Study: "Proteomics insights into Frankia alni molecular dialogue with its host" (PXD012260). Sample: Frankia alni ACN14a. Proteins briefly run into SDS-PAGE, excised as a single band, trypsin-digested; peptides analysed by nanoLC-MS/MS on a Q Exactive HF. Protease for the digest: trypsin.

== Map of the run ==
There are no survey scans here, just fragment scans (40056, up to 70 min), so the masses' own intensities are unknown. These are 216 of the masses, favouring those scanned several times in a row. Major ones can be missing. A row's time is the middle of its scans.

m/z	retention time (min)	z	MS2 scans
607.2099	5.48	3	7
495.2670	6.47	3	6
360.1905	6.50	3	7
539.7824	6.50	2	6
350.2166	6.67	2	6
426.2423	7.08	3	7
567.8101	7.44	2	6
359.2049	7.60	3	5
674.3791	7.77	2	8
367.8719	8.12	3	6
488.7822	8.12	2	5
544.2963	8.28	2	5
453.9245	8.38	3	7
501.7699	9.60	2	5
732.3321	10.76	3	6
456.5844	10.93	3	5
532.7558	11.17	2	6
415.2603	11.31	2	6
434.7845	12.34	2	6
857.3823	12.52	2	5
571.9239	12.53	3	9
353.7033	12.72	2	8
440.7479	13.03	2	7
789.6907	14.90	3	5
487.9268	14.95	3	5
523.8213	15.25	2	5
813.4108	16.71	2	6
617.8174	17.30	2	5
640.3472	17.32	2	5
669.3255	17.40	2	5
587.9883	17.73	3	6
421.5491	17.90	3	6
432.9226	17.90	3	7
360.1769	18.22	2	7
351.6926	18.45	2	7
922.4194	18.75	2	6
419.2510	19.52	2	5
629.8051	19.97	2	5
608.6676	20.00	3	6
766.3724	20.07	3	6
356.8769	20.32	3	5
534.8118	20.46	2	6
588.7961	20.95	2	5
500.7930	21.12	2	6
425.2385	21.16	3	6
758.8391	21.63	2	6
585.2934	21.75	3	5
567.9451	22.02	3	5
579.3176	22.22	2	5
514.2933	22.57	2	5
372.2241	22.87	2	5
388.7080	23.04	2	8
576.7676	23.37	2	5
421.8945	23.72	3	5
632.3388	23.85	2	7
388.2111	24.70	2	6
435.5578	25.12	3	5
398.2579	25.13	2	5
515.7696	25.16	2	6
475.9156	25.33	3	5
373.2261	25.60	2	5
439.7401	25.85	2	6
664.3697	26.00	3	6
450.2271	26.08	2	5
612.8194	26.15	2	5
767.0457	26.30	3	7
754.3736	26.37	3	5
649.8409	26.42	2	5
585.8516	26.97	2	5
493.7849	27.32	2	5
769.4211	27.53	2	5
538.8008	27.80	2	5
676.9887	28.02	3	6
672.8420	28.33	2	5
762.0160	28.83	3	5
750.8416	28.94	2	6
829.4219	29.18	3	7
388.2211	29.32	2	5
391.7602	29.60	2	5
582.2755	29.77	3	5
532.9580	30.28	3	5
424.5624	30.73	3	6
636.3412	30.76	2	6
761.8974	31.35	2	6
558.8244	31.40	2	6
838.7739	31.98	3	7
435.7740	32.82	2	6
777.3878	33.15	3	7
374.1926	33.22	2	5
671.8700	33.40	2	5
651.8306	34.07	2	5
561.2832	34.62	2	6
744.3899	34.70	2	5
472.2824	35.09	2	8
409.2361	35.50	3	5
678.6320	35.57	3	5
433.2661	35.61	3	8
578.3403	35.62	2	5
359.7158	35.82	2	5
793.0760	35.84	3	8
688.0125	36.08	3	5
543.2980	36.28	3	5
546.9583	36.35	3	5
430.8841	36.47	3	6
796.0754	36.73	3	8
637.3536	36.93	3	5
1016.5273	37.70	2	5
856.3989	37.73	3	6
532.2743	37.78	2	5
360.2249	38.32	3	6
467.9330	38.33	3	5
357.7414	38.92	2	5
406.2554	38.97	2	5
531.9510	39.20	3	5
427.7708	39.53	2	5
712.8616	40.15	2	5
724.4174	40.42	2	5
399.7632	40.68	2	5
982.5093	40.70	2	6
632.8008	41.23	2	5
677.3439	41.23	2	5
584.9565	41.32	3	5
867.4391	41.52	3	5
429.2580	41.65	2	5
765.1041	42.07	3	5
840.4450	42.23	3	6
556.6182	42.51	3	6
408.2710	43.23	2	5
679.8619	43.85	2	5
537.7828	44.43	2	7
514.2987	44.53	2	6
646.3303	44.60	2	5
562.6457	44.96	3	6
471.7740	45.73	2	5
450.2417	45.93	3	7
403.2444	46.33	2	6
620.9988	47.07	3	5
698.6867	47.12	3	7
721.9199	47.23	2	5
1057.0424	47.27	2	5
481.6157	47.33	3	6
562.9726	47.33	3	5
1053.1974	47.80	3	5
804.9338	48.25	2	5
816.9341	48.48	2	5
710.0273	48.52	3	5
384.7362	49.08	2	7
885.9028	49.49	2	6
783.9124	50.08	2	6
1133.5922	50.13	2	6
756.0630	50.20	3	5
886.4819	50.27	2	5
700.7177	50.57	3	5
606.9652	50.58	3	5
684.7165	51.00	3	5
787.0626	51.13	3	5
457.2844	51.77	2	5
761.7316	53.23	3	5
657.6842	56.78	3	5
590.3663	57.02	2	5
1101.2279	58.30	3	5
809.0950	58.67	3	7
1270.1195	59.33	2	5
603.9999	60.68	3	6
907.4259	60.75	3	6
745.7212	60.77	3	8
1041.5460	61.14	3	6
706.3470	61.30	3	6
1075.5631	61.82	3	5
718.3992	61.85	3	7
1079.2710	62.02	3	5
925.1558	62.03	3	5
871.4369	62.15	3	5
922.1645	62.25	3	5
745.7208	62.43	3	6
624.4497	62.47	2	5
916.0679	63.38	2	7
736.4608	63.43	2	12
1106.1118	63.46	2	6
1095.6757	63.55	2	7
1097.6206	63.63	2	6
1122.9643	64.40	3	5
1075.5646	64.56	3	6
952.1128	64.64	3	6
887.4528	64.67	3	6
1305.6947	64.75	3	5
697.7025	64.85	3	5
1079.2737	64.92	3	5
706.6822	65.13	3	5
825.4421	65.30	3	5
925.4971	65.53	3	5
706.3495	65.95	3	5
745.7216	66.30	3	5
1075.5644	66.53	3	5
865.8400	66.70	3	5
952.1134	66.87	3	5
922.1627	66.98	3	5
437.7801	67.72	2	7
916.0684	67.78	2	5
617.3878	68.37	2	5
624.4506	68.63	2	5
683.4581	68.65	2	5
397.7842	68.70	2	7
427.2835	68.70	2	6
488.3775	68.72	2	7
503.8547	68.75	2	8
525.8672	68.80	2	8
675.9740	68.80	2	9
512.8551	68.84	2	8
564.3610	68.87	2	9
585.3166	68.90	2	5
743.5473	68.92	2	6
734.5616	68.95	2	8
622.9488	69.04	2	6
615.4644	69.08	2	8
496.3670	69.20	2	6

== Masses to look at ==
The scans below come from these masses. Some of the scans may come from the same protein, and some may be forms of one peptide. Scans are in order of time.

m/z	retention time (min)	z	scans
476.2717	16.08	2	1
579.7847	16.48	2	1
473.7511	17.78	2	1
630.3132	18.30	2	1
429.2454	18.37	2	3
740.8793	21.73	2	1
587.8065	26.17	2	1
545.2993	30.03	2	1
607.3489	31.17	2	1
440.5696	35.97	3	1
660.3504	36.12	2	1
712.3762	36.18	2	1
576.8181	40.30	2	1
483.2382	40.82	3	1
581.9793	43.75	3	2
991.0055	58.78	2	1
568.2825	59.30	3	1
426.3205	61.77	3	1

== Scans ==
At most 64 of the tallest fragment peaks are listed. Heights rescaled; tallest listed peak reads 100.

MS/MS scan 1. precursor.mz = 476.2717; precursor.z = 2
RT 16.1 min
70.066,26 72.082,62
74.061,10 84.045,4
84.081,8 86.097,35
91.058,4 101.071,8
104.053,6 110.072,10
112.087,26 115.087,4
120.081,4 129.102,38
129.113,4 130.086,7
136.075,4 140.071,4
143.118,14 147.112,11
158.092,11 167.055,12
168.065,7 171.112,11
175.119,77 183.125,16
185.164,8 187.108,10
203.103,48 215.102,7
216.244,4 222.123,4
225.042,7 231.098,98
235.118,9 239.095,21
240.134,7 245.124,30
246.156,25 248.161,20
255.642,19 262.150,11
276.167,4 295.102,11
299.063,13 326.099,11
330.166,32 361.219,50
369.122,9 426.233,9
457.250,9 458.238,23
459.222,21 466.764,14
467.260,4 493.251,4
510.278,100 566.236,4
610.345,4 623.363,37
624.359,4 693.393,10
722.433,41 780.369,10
Explained peaks: nothing assigned
Possible identities: none found

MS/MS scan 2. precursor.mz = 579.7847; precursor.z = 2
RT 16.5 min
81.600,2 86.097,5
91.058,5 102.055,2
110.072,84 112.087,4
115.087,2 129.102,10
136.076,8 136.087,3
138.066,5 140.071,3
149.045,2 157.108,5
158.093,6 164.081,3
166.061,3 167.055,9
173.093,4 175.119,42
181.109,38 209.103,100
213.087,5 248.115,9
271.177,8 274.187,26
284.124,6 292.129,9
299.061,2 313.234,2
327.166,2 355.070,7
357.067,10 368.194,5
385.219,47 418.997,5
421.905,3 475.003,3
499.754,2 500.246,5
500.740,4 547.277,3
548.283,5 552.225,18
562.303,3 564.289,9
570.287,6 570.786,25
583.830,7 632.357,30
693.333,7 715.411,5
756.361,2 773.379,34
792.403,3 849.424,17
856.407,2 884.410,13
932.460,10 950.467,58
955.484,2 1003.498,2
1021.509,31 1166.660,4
Explained peaks:
| m/z | ion |
|---|---|
| 102.055 | Imm-E |
| 110.072 | Imm-H |
| 112.087 | Imm-R-NH3 |
| 157.108 | y1-H2O+ |
| 158.093 | y1-NH3+ |
| 173.093 | int. AT |
| 175.119 | y1+ |
| 181.109 | a2+ |
| 209.103 | b2+ |
| 564.289 | y4+ |
| 570.786 | precursor-H2O++ |
| 693.333 | y5+ |
| 792.403 | y6+ |
| 849.424 | y7+ |
| 856.407 | b8+ |
| 932.460 | y8-H2O+ |
| 950.467 | y8+ |
| 1003.498 | y9-H2O+ |
| 1021.509 | y9+ |
Possible identities:
1) HATGVENFQR	0.99

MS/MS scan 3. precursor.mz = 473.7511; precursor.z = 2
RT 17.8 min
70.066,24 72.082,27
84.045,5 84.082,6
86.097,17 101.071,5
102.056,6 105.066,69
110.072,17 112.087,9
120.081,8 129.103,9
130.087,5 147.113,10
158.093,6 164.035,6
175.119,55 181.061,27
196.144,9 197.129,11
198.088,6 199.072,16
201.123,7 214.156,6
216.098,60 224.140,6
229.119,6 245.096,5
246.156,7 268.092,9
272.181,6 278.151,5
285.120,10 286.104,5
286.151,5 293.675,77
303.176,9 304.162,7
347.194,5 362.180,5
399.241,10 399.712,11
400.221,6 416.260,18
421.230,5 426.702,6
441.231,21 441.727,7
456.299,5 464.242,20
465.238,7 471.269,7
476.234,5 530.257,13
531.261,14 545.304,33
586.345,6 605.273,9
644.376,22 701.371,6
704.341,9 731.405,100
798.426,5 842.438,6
Explained peaks:
| m/z | ion |
|---|---|
| 72.082 | Imm-V |
| 84.045 | Imm-E-H2O |
| 86.097 | Imm-L/I |
| 101.071 | Imm-Q |
| 102.056 | Imm-E |
| 112.087 | Imm-R-NH3 |
| 158.093 | y1-NH3+ |
| 175.119 | y1+ |
| 198.088 | b2-H2O+ |
| 199.072 | b2-NH3+ |
| 201.123 | int. VE-CO |
| 216.098 | b2+ |
| 229.119 | int. VE |
| 285.120 | b3-H2O+ |
| 286.104 | b3-NH3+ |
| 286.151 | y2-NH3+ |
| 303.176 | y2+ |
| 416.260 | y3+ |
| 421.230 | y7-H2O++ |
| 465.238 | precursor-NH3++ |
| 545.304 | y4+ |
| 644.376 | y5+ |
| 731.405 | y6+ |
| 842.438 | y7-NH3+ |
Possible identities:
1) SQSVELQR	0.99

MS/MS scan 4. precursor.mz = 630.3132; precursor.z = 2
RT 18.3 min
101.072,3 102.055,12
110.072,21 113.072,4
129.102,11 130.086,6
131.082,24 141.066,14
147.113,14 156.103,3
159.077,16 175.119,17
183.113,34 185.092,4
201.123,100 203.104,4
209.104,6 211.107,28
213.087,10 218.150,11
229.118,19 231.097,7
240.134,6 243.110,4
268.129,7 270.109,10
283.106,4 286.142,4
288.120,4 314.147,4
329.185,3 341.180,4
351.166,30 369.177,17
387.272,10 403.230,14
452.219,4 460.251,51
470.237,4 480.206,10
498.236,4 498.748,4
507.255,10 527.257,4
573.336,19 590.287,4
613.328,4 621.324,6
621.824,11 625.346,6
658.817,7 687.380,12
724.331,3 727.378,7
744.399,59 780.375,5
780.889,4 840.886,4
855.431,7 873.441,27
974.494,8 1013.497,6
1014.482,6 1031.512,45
Explained peaks:
| m/z | ion |
|---|---|
| 101.072 | Imm-Q |
| 102.055 | a1+ |
| 129.102 | y1-H2O+ |
| 130.086 | y1-NH3+ |
| 131.082 | int. GT-CO |
| 141.066 | int. GT-H2O |
| 147.113 | y1+ |
| 159.077 | int. GT |
| 201.123 | a2+ |
| 203.104 | int. TE-CO |
| 211.107 | b2-H2O+ |
| 213.087 | int. TE-H2O |
| 218.150 | y2+ |
| 229.118 | b2+ |
| 231.097 | int. TE |
| 243.110 | int. GGQ |
| 268.129 | b3-H2O+ |
| 270.109 | int. GTE-H2O |
| 286.142 | b3+ |
| 288.120 | int. GTE |
| 314.147 | int. GGQA |
| 329.185 | y3-NH3+ |
| 369.177 | b4-H2O+ |
| 403.230 | y4+ |
| 460.251 | y5+ |
| 507.255 | y11-H2O++ |
| 573.336 | y6+ |
| 687.380 | y7+ |
| 727.378 | y8-NH3+ |
| 744.399 | y8+ |
| 855.431 | y9-H2O+ |
| 873.441 | y9+ |
| 974.494 | y10+ |
| 1013.497 | y11-H2O+ |
| 1014.482 | y11-NH3+ |
| 1031.512 | y11+ |
Possible identities:
1) EVGTEGNLGGQAK	0.99

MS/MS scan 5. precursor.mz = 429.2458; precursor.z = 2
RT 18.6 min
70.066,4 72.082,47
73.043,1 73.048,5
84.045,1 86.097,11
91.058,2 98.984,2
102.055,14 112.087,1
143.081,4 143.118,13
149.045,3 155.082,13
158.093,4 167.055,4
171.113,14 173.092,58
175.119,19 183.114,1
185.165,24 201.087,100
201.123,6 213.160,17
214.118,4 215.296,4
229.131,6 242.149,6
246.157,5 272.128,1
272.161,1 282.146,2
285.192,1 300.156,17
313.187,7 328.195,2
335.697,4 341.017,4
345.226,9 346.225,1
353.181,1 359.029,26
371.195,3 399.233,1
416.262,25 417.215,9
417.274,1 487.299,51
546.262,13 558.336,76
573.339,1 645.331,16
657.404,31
Explained peaks:
| m/z | ion |
|---|---|
| 72.082 | Imm-V |
| 84.045 | Imm-E-H2O |
| 102.055 | Imm-E |
| 112.087 | Imm-R-NH3 |
| 143.081 | int. AA |
| 143.118 | int. VA-CO |
| 158.093 | y1-NH3+ |
| 171.113 | int. VA |
| 173.092 | a2+ |
| 175.119 | y1+ |
| 201.087 | b2+ |
| 214.118 | int. AAA |
| 229.131 | y2-NH3+ |
| 242.149 | int. VAA |
| 246.157 | y2+ |
| 272.161 | a3+ |
| 282.146 | b3-H2O+ |
| 300.156 | b3+ |
| 313.187 | int. VAAA |
| 328.195 | y3-NH3+ |
| 345.226 | y3+ |
| 353.181 | b4-H2O+ |
| 371.195 | b4+ |
| 399.233 | y4-NH3+ |
| 416.262 | y4+ |
| 487.299 | y5+ |
| 558.336 | y6+ |
| 657.404 | y7+ |
Possible identities:
1) AEVAAAVAR	0.99

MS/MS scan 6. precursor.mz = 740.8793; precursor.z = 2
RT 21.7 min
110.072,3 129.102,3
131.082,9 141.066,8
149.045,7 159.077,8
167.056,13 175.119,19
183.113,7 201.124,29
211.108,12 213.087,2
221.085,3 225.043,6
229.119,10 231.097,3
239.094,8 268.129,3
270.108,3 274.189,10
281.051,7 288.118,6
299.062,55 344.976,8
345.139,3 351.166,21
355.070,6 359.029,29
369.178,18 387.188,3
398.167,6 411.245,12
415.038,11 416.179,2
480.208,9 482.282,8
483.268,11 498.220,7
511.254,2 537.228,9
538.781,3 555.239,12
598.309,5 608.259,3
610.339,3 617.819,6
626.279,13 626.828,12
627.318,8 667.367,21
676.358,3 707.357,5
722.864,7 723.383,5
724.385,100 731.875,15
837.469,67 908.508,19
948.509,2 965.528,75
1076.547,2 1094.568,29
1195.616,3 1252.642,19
Explained peaks:
| m/z | ion |
|---|---|
| 110.072 | Imm-H |
| 131.082 | int. GT-CO |
| 141.066 | int. GT-H2O |
| 159.077 | int. GT |
| 175.119 | y1+ |
| 201.124 | a2+ |
| 211.108 | b2-H2O+ |
| 213.087 | int. TE-H2O |
| 229.119 | b2+ |
| 231.097 | int. TE |
| 268.129 | b3-H2O+ |
| 270.108 | int. GTE-H2O |
| 274.189 | y2+ |
| 288.118 | int. GTE |
| 345.139 | int. GTEG |
| 369.178 | b4-H2O+ |
| 387.188 | b4+ |
| 411.245 | y3+ |
| 482.282 | y4+ |
| 483.268 | y10++ |
| 498.220 | b5-H2O+ |
| 538.781 | y11-H2O++ |
| 555.239 | b6-H2O+ |
| 598.309 | y12++ |
| 610.339 | y5+ |
| 617.819 | y13-H2O++ |
| 626.279 | b7-H2O+ |
| 626.828 | y13++ |
| 667.367 | y6+ |
| 676.358 | y14++ |
| 707.357 | y7-NH3+ |
| 724.385 | y7+ |
| 731.875 | precursor-H2O++ |
| 837.469 | y8+ |
| 908.508 | y9+ |
| 948.509 | y10-NH3+ |
| 965.528 | y10+ |
| 1076.547 | y11-H2O+ |
| 1094.568 | y11+ |
| 1195.616 | y12+ |
| 1252.642 | y13+ |
Possible identities:
1) EVGTEGALGGQAHVR	0.99

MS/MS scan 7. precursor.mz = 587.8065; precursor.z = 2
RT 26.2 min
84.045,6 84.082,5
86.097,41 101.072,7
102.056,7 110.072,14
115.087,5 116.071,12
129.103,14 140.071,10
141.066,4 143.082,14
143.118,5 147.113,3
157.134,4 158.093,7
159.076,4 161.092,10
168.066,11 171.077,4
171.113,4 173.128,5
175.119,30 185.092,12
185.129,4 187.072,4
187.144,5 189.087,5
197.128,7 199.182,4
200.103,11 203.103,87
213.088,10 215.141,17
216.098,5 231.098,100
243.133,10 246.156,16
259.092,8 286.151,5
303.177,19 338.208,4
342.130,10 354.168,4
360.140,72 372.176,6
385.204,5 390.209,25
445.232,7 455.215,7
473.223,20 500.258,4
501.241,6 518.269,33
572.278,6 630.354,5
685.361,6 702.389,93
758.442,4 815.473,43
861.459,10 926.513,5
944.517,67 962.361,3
Explained peaks:
| m/z | ion |
|---|---|
| 84.045 | Imm-E-H2O |
| 86.097 | Imm-L/I |
| 101.072 | Imm-Q |
| 102.056 | Imm-E |
| 157.134 | int. LA-CO |
| 158.093 | y1-NH3+ |
| 175.119 | y1+ |
| 185.129 | int. LA |
| 200.103 | int. AQ |
| 203.103 | a2+ |
| 213.088 | b2-H2O+ |
| 215.141 | int. EL-CO |
| 216.098 | int. QS |
| 231.098 | b2+ |
| 243.133 | int. EL |
| 259.092 | int. EE |
| 286.151 | y2-NH3+ |
| 303.177 | y2+ |
| 342.130 | b3-H2O+ |
| 354.168 | int. EEL-H2O |
| 360.140 | b3+ |
| 372.176 | int. EEL |
| 390.209 | y3+ |
| 445.232 | a4+ |
| 455.215 | b4-H2O+ |
| 473.223 | b4+ |
| 500.258 | y4-H2O+ |
| 501.241 | y4-NH3+ |
| 518.269 | y4+ |
| 572.278 | y5-NH3+ |
| 685.361 | y6-NH3+ |
| 702.389 | y6+ |
| 815.473 | y7+ |
| 926.513 | y8-H2O+ |
| 944.517 | y8+ |
Possible identities:
1) TEELLAQSQR	0.99

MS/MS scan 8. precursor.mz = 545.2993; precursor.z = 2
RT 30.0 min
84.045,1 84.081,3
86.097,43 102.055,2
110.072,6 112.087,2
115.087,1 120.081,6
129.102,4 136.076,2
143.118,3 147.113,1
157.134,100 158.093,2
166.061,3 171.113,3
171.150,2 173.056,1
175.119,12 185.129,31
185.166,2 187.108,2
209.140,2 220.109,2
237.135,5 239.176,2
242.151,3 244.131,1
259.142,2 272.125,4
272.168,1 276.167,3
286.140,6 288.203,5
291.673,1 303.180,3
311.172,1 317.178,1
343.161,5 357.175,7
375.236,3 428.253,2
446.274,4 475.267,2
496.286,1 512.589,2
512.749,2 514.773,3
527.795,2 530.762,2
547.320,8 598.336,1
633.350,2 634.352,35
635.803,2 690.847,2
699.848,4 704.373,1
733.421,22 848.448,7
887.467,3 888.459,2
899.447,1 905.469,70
Explained peaks:
| m/z | ion |
|---|---|
| 86.097 | Imm-L/I |
| 112.087 | Imm-R-NH3 |
| 143.118 | int. IG-CO |
| 157.134 | a2+ |
| 158.093 | y1-NH3+ |
| 171.113 | int. IG |
| 173.056 | int. GD |
| 175.119 | y1+ |
| 185.129 | b2+ |
| 187.108 | int. VS |
| 242.151 | b3+ |
| 259.142 | y2-NH3+ |
| 272.125 | int. GDV |
| 276.167 | y2+ |
| 286.140 | int. IGD |
| 357.175 | b4+ |
| 375.236 | y3+ |
| 446.274 | y4+ |
| 547.320 | y5+ |
| 634.352 | y6+ |
| 733.421 | y7+ |
| 848.448 | y8+ |
| 887.467 | y9-H2O+ |
| 905.469 | y9+ |
Possible identities:
1) AIGDVSTAVTR	0.99

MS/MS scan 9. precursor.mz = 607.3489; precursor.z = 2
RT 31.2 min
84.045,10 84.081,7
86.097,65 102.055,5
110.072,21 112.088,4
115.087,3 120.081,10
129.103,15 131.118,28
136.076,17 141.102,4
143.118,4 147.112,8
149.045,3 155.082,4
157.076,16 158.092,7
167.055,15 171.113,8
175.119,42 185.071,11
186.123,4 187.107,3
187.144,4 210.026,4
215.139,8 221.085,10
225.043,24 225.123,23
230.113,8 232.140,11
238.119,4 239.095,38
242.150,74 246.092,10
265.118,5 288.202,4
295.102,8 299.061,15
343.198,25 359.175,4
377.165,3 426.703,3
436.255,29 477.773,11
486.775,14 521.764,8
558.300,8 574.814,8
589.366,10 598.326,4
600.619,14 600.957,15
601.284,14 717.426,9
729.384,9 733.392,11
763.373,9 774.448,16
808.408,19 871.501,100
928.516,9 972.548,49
Explained peaks:
| m/z | ion |
|---|---|
| 84.045 | Imm-Q-NH3 |
| 86.097 | Imm-L/I |
| 112.088 | Imm-R-NH3 |
| 155.082 | int. PG |
| 158.092 | y1-NH3+ |
| 175.119 | y1+ |
| 225.123 | b2-NH3+ |
| 230.113 | int. QT |
| 242.150 | b2+ |
| 288.202 | y2+ |
| 343.198 | b3+ |
| 436.255 | y8++ |
| 477.773 | y9-H2O++ |
| 486.775 | y9++ |
| 589.366 | y5+ |
| 717.426 | y6+ |
| 774.448 | y7+ |
| 871.501 | y8+ |
| 972.548 | y9+ |
Possible identities:
1) LQTPGQTTVLR	0.99

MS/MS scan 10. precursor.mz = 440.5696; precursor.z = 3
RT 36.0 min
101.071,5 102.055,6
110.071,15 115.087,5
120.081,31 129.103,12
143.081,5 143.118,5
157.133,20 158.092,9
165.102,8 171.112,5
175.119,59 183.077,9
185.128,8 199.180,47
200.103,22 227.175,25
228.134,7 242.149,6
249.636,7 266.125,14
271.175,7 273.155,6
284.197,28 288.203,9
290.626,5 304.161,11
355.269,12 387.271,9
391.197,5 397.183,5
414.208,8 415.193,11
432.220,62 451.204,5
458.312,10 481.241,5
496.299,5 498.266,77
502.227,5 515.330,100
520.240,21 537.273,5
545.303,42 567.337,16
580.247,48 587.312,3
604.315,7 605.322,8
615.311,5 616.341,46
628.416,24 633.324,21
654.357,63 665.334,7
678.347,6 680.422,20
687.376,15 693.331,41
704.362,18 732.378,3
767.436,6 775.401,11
Explained peaks:
| m/z | ion |
|---|---|
| 101.071 | Imm-Q |
| 102.055 | Imm-E |
| 120.081 | Imm-F |
| 158.092 | y1-NH3+ |
| 175.119 | y1+ |
| 273.155 | y4++ |
| 304.161 | y2+ |
| 391.197 | b3+ |
| 414.208 | y3-H2O+ |
| 415.193 | y3-NH3+ |
| 432.220 | y3+ |
| 502.227 | b4-H2O+ |
| 520.240 | b4+ |
| 545.303 | y4+ |
| 615.311 | b5-H2O+ |
| 616.341 | y5+ |
| 633.324 | b5+ |
| 687.376 | y6+ |
| 704.362 | b6+ |
| 775.401 | b7+ |
Possible identities:
1) KFDELAAIQER	0.99
Likely also present: HQQGEIIGAVLR/3 at m/z 440.92, with b2+ 266.125, y2+ 288.203, y3+ 387.271, b4+ 451.204, y4+ 458.312, y5+ 515.330, b5+ 580.247, y6+ 628.416, b6+ 693.331

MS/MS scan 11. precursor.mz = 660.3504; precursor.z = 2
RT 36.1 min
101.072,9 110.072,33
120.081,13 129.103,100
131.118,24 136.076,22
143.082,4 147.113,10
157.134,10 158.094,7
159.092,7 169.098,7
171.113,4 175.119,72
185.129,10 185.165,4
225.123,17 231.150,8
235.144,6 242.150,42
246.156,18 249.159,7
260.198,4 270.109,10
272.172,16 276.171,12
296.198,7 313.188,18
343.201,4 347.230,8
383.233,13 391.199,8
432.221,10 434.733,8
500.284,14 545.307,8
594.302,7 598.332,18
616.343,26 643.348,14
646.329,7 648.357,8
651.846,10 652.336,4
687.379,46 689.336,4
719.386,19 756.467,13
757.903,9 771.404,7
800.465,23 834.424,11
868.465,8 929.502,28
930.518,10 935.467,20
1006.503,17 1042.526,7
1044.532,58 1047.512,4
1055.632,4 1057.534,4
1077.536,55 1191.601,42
The same neutral mass as scan 10, in a different charge state and at about the same time. The peaks in common include that scan's b3+, y1+, y3+, y4+, y5+ and y6+.
Explained peaks:
| m/z | ion |
|---|---|
| 101.072 | Imm-Q |
| 120.081 | Imm-F |
| 158.094 | y1-NH3+ |
| 175.119 | y1+ |
| 276.171 | b2+ |
| 313.188 | int. AIQ |
| 391.199 | b3+ |
| 432.221 | y3+ |
| 545.307 | y4+ |
| 598.332 | y5-H2O+ |
| 616.343 | y5+ |
| 651.846 | precursor-NH3++ |
| 687.379 | y6+ |
| 800.465 | y7+ |
| 929.502 | y8+ |
| 1044.532 | y9+ |
| 1191.601 | y10+ |
Possible identities:
1) KFDELAAIQER	0.99

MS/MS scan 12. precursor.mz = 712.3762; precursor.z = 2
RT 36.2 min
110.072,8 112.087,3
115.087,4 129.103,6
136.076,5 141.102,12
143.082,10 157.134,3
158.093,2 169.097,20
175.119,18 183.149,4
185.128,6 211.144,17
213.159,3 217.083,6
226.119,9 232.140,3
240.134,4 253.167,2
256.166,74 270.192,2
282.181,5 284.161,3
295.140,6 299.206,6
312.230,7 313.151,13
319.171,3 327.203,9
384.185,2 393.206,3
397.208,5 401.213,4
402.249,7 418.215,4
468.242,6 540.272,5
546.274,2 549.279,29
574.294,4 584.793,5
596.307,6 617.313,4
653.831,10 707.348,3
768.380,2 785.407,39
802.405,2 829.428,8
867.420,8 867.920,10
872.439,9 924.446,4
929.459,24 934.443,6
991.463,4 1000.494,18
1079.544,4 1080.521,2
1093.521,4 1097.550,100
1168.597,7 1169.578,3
Explained peaks:
| m/z | ion |
|---|---|
| 112.087 | Imm-R-NH3 |
| 115.087 | a2+ |
| 141.102 | int. AP-CO |
| 143.082 | b2+ |
| 157.134 | int. AL-CO |
| 158.093 | y1-NH3+ |
| 169.097 | int. AP |
| 175.119 | y1+ |
| 185.128 | int. AL |
| 226.119 | int. PAG |
| 240.134 | int. APA |
| 256.166 | b3+ |
| 282.181 | int. LAP |
| 299.206 | a4+ |
| 313.151 | int. PAGS |
| 327.203 | b4+ |
| 393.206 | y7++ |
| 418.215 | y3+ |
| 540.272 | y11-H2O++ |
| 546.274 | y4+ |
| 549.279 | y11++ |
| 584.793 | y12++ |
| 617.313 | y5+ |
| 768.380 | y7-NH3+ |
| 785.407 | y7+ |
| 872.439 | y8+ |
| 929.459 | y9+ |
| 1000.494 | y10+ |
| 1079.544 | y11-H2O+ |
| 1080.521 | y11-NH3+ |
| 1097.550 | y11+ |
| 1168.597 | y12+ |
Possible identities:
1) AALAPAGSPAAQGWR	0.99

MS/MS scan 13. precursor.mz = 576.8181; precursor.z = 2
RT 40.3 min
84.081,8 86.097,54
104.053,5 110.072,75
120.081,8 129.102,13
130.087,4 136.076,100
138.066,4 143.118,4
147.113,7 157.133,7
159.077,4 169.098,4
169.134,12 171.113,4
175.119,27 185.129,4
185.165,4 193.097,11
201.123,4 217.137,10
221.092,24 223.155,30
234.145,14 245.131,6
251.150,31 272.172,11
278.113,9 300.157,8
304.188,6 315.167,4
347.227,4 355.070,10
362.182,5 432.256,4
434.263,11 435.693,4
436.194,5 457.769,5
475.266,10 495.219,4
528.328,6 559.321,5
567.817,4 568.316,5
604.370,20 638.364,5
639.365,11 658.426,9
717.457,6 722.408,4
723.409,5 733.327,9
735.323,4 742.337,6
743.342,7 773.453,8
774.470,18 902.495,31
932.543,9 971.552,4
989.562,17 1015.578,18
Explained peaks:
| m/z | ion |
|---|---|
| 84.081 | Imm-K-NH3 |
| 86.097 | Imm-L/I |
| 129.102 | y1-H2O+ |
| 130.087 | y1-NH3+ |
| 136.076 | Imm-Y |
| 143.118 | int. GL-CO |
| 147.113 | y1+ |
| 159.077 | int. GT |
| 171.113 | int. GL |
| 193.097 | a2+ |
| 201.123 | int. LS |
| 221.092 | b2+ |
| 234.145 | y2+ |
| 278.113 | b3+ |
| 347.227 | y3+ |
| 434.263 | y4+ |
| 457.769 | y10-H2O++ |
| 567.817 | precursor-H2O++ |
| 568.316 | precursor-H2O++ isotope |
| 604.370 | y6+ |
| 717.457 | y7+ |
| 774.470 | y8+ |
| 932.543 | y10+ |
| 971.552 | y11-H2O+ |
| 989.562 | y11+ |
Possible identities:
1) YGGTGLGLSISK	0.99

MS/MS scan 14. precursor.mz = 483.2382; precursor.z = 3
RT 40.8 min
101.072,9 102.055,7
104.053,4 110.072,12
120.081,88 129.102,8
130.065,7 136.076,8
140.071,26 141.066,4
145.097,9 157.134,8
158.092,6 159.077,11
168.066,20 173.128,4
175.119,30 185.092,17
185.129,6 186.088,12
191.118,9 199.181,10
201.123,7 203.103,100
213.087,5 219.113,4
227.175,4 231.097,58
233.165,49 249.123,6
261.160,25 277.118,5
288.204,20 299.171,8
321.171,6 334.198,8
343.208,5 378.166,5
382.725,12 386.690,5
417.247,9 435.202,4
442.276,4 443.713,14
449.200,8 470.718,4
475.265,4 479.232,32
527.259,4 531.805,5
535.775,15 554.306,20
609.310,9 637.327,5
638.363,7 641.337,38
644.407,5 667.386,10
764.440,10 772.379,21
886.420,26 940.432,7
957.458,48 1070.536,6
Explained peaks:
| m/z | ion |
|---|---|
| 102.055 | Imm-E |
| 104.053 | Imm-M |
| 110.072 | Imm-H |
| 120.081 | Imm-F |
| 157.134 | int. LA-CO |
| 158.092 | y1-NH3+ |
| 175.119 | y1+ |
| 185.129 | int. LA |
| 186.088 | int. AN |
| 203.103 | a2+ |
| 213.087 | b2-H2O+ |
| 231.097 | b2+ |
| 233.165 | int. FL-CO |
| 249.123 | int. EF-CO |
| 261.160 | int. FL |
| 277.118 | int. EF |
| 288.204 | y2+ |
| 299.171 | int. LAN |
| 321.171 | y5++ |
| 378.166 | b3+ |
| 386.690 | y6++ |
| 417.247 | y3+ |
| 435.202 | y7-NH3++ |
| 443.713 | y7++ |
| 470.718 | y8-NH3++ |
| 479.232 | y8++ |
| 527.259 | y9-NH3++ |
| 535.775 | y9++ |
| 554.306 | y4+ |
| 609.310 | y10++ |
| 641.337 | y5+ |
| 772.379 | y6+ |
| 886.420 | y7+ |
| 940.432 | y8-NH3+ |
| 957.458 | y8+ |
| 1070.536 | y9+ |
Possible identities:
1) TEFLANMSHELR	0.99
Likely also present: ILETVQPPQVAPR/3 at m/z 483.28, with b2+ 227.175, y3+ 343.208, y4+ 442.276, y6+ 667.386, y7+ 764.440

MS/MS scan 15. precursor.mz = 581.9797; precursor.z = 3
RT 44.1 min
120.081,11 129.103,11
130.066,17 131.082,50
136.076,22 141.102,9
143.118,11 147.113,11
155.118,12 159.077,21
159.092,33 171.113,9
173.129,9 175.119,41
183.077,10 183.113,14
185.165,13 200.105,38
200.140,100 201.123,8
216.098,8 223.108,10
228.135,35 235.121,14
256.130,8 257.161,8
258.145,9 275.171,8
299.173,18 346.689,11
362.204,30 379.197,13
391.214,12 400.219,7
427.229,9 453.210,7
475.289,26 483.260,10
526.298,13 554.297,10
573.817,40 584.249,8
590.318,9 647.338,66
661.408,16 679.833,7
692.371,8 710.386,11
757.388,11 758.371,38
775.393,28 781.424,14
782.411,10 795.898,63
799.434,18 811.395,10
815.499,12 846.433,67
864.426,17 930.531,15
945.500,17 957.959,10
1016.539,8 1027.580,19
Explained peaks:
| m/z | ion |
|---|---|
| 129.103 | y1-H2O+ |
| 143.118 | int. AV-CO |
| 147.113 | y1+ |
| 171.113 | int. AV |
| 173.129 | int. VT-CO |
| 183.113 | int. VT-H2O |
| 200.105 | int. AQ |
| 200.140 | a2+ |
| 201.123 | int. VT |
| 216.098 | int. SQ |
| 228.135 | b2+ |
| 257.161 | y2-H2O+ |
| 258.145 | y2-NH3+ |
| 275.171 | y2+ |
| 299.173 | b3+ |
| 362.204 | y3+ |
| 379.197 | y7-H2O++ |
| 400.219 | int. AQVT |
| 427.229 | b4+ |
| 475.289 | y4+ |
| 526.298 | b5+ |
| 590.318 | y5+ |
| 647.338 | y6+ |
| 710.386 | b7-H2O+ |
| 757.388 | y7-H2O+ |
| 758.371 | y7-NH3+ |
| 775.393 | y7+ |
| 781.424 | b8-H2O+ |
| 782.411 | b8-NH3+ |
| 799.434 | b8+ |
| 846.433 | y8+ |
| 945.500 | y9+ |
| 1016.539 | y10+ |
Possible identities:
1) NIAQVTTAVAQGDLSQK	0.99

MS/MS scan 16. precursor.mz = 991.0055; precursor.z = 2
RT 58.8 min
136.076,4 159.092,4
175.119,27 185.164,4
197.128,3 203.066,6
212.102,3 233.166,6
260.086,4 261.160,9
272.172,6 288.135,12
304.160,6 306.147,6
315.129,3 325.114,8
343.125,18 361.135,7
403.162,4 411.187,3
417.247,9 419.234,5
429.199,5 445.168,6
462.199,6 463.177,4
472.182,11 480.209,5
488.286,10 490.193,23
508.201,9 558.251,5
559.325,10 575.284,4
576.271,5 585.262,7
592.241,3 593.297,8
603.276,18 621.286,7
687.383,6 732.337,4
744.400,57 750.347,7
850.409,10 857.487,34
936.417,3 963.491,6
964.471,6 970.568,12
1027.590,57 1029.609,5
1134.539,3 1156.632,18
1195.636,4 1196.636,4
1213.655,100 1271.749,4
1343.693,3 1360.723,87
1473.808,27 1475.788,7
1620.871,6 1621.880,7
Explained peaks:
| m/z | ion |
|---|---|
| 175.119 | y1+ |
| 203.066 | b2+ |
| 233.166 | int. FL-CO |
| 260.086 | b3+ |
| 261.160 | int. FL |
| 288.135 | int. GTF-H2O |
| 304.160 | y2+ |
| 306.147 | int. GTF |
| 343.125 | b4-H2O+ |
| 361.135 | b4+ |
| 417.247 | y3+ |
| 480.209 | a5+ |
| 488.286 | y4+ |
| 490.193 | b5-H2O+ |
| 508.201 | b5+ |
| 559.325 | y5+ |
| 593.297 | a6+ |
| 603.276 | b6-H2O+ |
| 621.286 | b6+ |
| 687.383 | y6+ |
| 744.400 | y7+ |
| 750.347 | b7-H2O+ |
| 857.487 | y8+ |
| 936.417 | b9-H2O+ |
| 970.568 | y9+ |
| 1027.590 | y10+ |
| 1156.632 | y11+ |
| 1195.636 | y12-H2O+ |
| 1196.636 | y12-NH3+ |
| 1213.655 | y12+ |
| 1343.693 | y13-NH3+ |
| 1360.723 | y13+ |
| 1473.808 | y14+ |
| 1620.871 | y15+ |
| 1621.880 | y15+ isotope |
Possible identities:
1) SDGTFLFGEGLIGQAALER	0.99

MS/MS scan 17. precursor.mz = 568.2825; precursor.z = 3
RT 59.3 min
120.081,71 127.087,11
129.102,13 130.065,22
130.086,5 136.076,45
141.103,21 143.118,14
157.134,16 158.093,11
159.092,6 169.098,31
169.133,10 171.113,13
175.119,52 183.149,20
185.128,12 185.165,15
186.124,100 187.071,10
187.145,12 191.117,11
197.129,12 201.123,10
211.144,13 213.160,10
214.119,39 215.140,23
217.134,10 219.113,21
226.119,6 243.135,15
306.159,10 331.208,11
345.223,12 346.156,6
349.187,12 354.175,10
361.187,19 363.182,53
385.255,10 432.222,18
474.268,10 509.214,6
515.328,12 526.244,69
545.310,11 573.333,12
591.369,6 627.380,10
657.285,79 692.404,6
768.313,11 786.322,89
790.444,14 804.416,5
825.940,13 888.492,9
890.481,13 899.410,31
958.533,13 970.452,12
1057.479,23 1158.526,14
Explained peaks:
| m/z | ion |
|---|---|
| 120.081 | Imm-F |
| 136.076 | Imm-Y |
| 157.134 | int. AL-CO |
| 158.093 | y1-NH3+ |
| 175.119 | y1+ |
| 185.128 | int. AL |
| 186.124 | a2+ |
| 187.145 | int. LT-CO |
| 191.117 | int. FA-CO |
| 197.129 | int. LT-H2O |
| 214.119 | b2+ |
| 215.140 | int. LT |
| 219.113 | int. FA |
| 243.135 | int. LE |
| 306.159 | y2+ |
| 346.156 | y3-NH3+ |
| 361.187 | b3+ |
| 363.182 | y3+ |
| 432.222 | b4+ |
| 509.214 | y4-NH3+ |
| 526.244 | y4+ |
| 545.310 | b5+ |
| 657.285 | y5+ |
| 768.313 | y6-H2O+ |
| 786.322 | y6+ |
| 804.416 | b8+ |
| 899.410 | y7+ |
| 970.452 | y8+ |
| 1057.479 | y9+ |
| 1158.526 | y10+ |
Possible identities:
1) NVFALTSALEMYGMR	0.99

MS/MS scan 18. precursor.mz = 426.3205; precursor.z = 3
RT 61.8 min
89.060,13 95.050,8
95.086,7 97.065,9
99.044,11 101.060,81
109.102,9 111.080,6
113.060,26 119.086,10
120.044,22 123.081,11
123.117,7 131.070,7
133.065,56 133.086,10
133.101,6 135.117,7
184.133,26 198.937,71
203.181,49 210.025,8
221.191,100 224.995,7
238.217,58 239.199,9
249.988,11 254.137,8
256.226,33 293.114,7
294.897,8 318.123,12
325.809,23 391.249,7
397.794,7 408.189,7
Explained peaks: nothing assigned
Possible identities: unknown

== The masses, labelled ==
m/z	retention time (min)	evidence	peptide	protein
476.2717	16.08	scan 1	unassigned	-
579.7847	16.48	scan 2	HATGVENFQR	Transcriptional regulator (Q0RU68)
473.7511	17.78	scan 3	SQSVELQR	Circadian input-output histidine kinase CikA (Q0RBZ3)
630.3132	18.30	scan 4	EVGTEGNLGGQAK	Circadian input-output histidine kinase CikA (Q0RBZ3)
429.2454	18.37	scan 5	AEVAAAVAR	Circadian input-output histidine kinase CikA (Q0RBZ3)
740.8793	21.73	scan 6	EVGTEGALGGQAHVR	Circadian input-output histidine kinase CikA (Q0RBZ3)
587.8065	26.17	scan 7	TEELLAQSQR	Circadian input-output histidine kinase CikA (Q0RBZ3)
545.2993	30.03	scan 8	AIGDVSTAVTR	Circadian input-output histidine kinase CikA (Q0RBZ3)
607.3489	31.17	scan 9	LQTPGQTTVLR	dnaE
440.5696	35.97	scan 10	KFDELAAIQER	Circadian input-output histidine kinase CikA (Q0RBZ3)
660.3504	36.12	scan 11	KFDELAAIQER	Circadian input-output histidine kinase CikA (Q0RBZ3)
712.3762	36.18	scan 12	AALAPAGSPAAQGWR	Circadian input-output histidine kinase CikA (Q0RBZ3)
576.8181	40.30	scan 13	YGGTGLGLSISK	Circadian input-output histidine kinase CikA (Q0RBZ3)
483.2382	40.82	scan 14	TEFLANMSHELR	Circadian input-output histidine kinase CikA (Q0RBZ3)
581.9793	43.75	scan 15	NIAQVTTAVAQGDLSQK	Circadian input-output histidine kinase CikA (Q0RBZ3)
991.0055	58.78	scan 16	SDGTFLFGEGLIGQAALER	Circadian input-output histidine kinase CikA (Q0RBZ3)
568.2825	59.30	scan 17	NVFALTSALEMYGMR	Circadian input-output histidine kinase CikA (Q0RBZ3)
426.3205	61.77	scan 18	unassigned	-

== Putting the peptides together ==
- Scans 3, 4, 5, 6, 7, 8, 10, 11, 12, 13, 14, 15, 16 and 17: 13 peptides of Circadian input-output histidine kinase CikA (FRAAL6414, Q0RBZ3). These scans cover residues 23-33, 141-153, 181-197, 275-283, 417-431, 549-559, 665-683, 761-770, 777-784, 825-836, 1022-1033, 1099-1113 and 1262-1276 of its 1371 residues.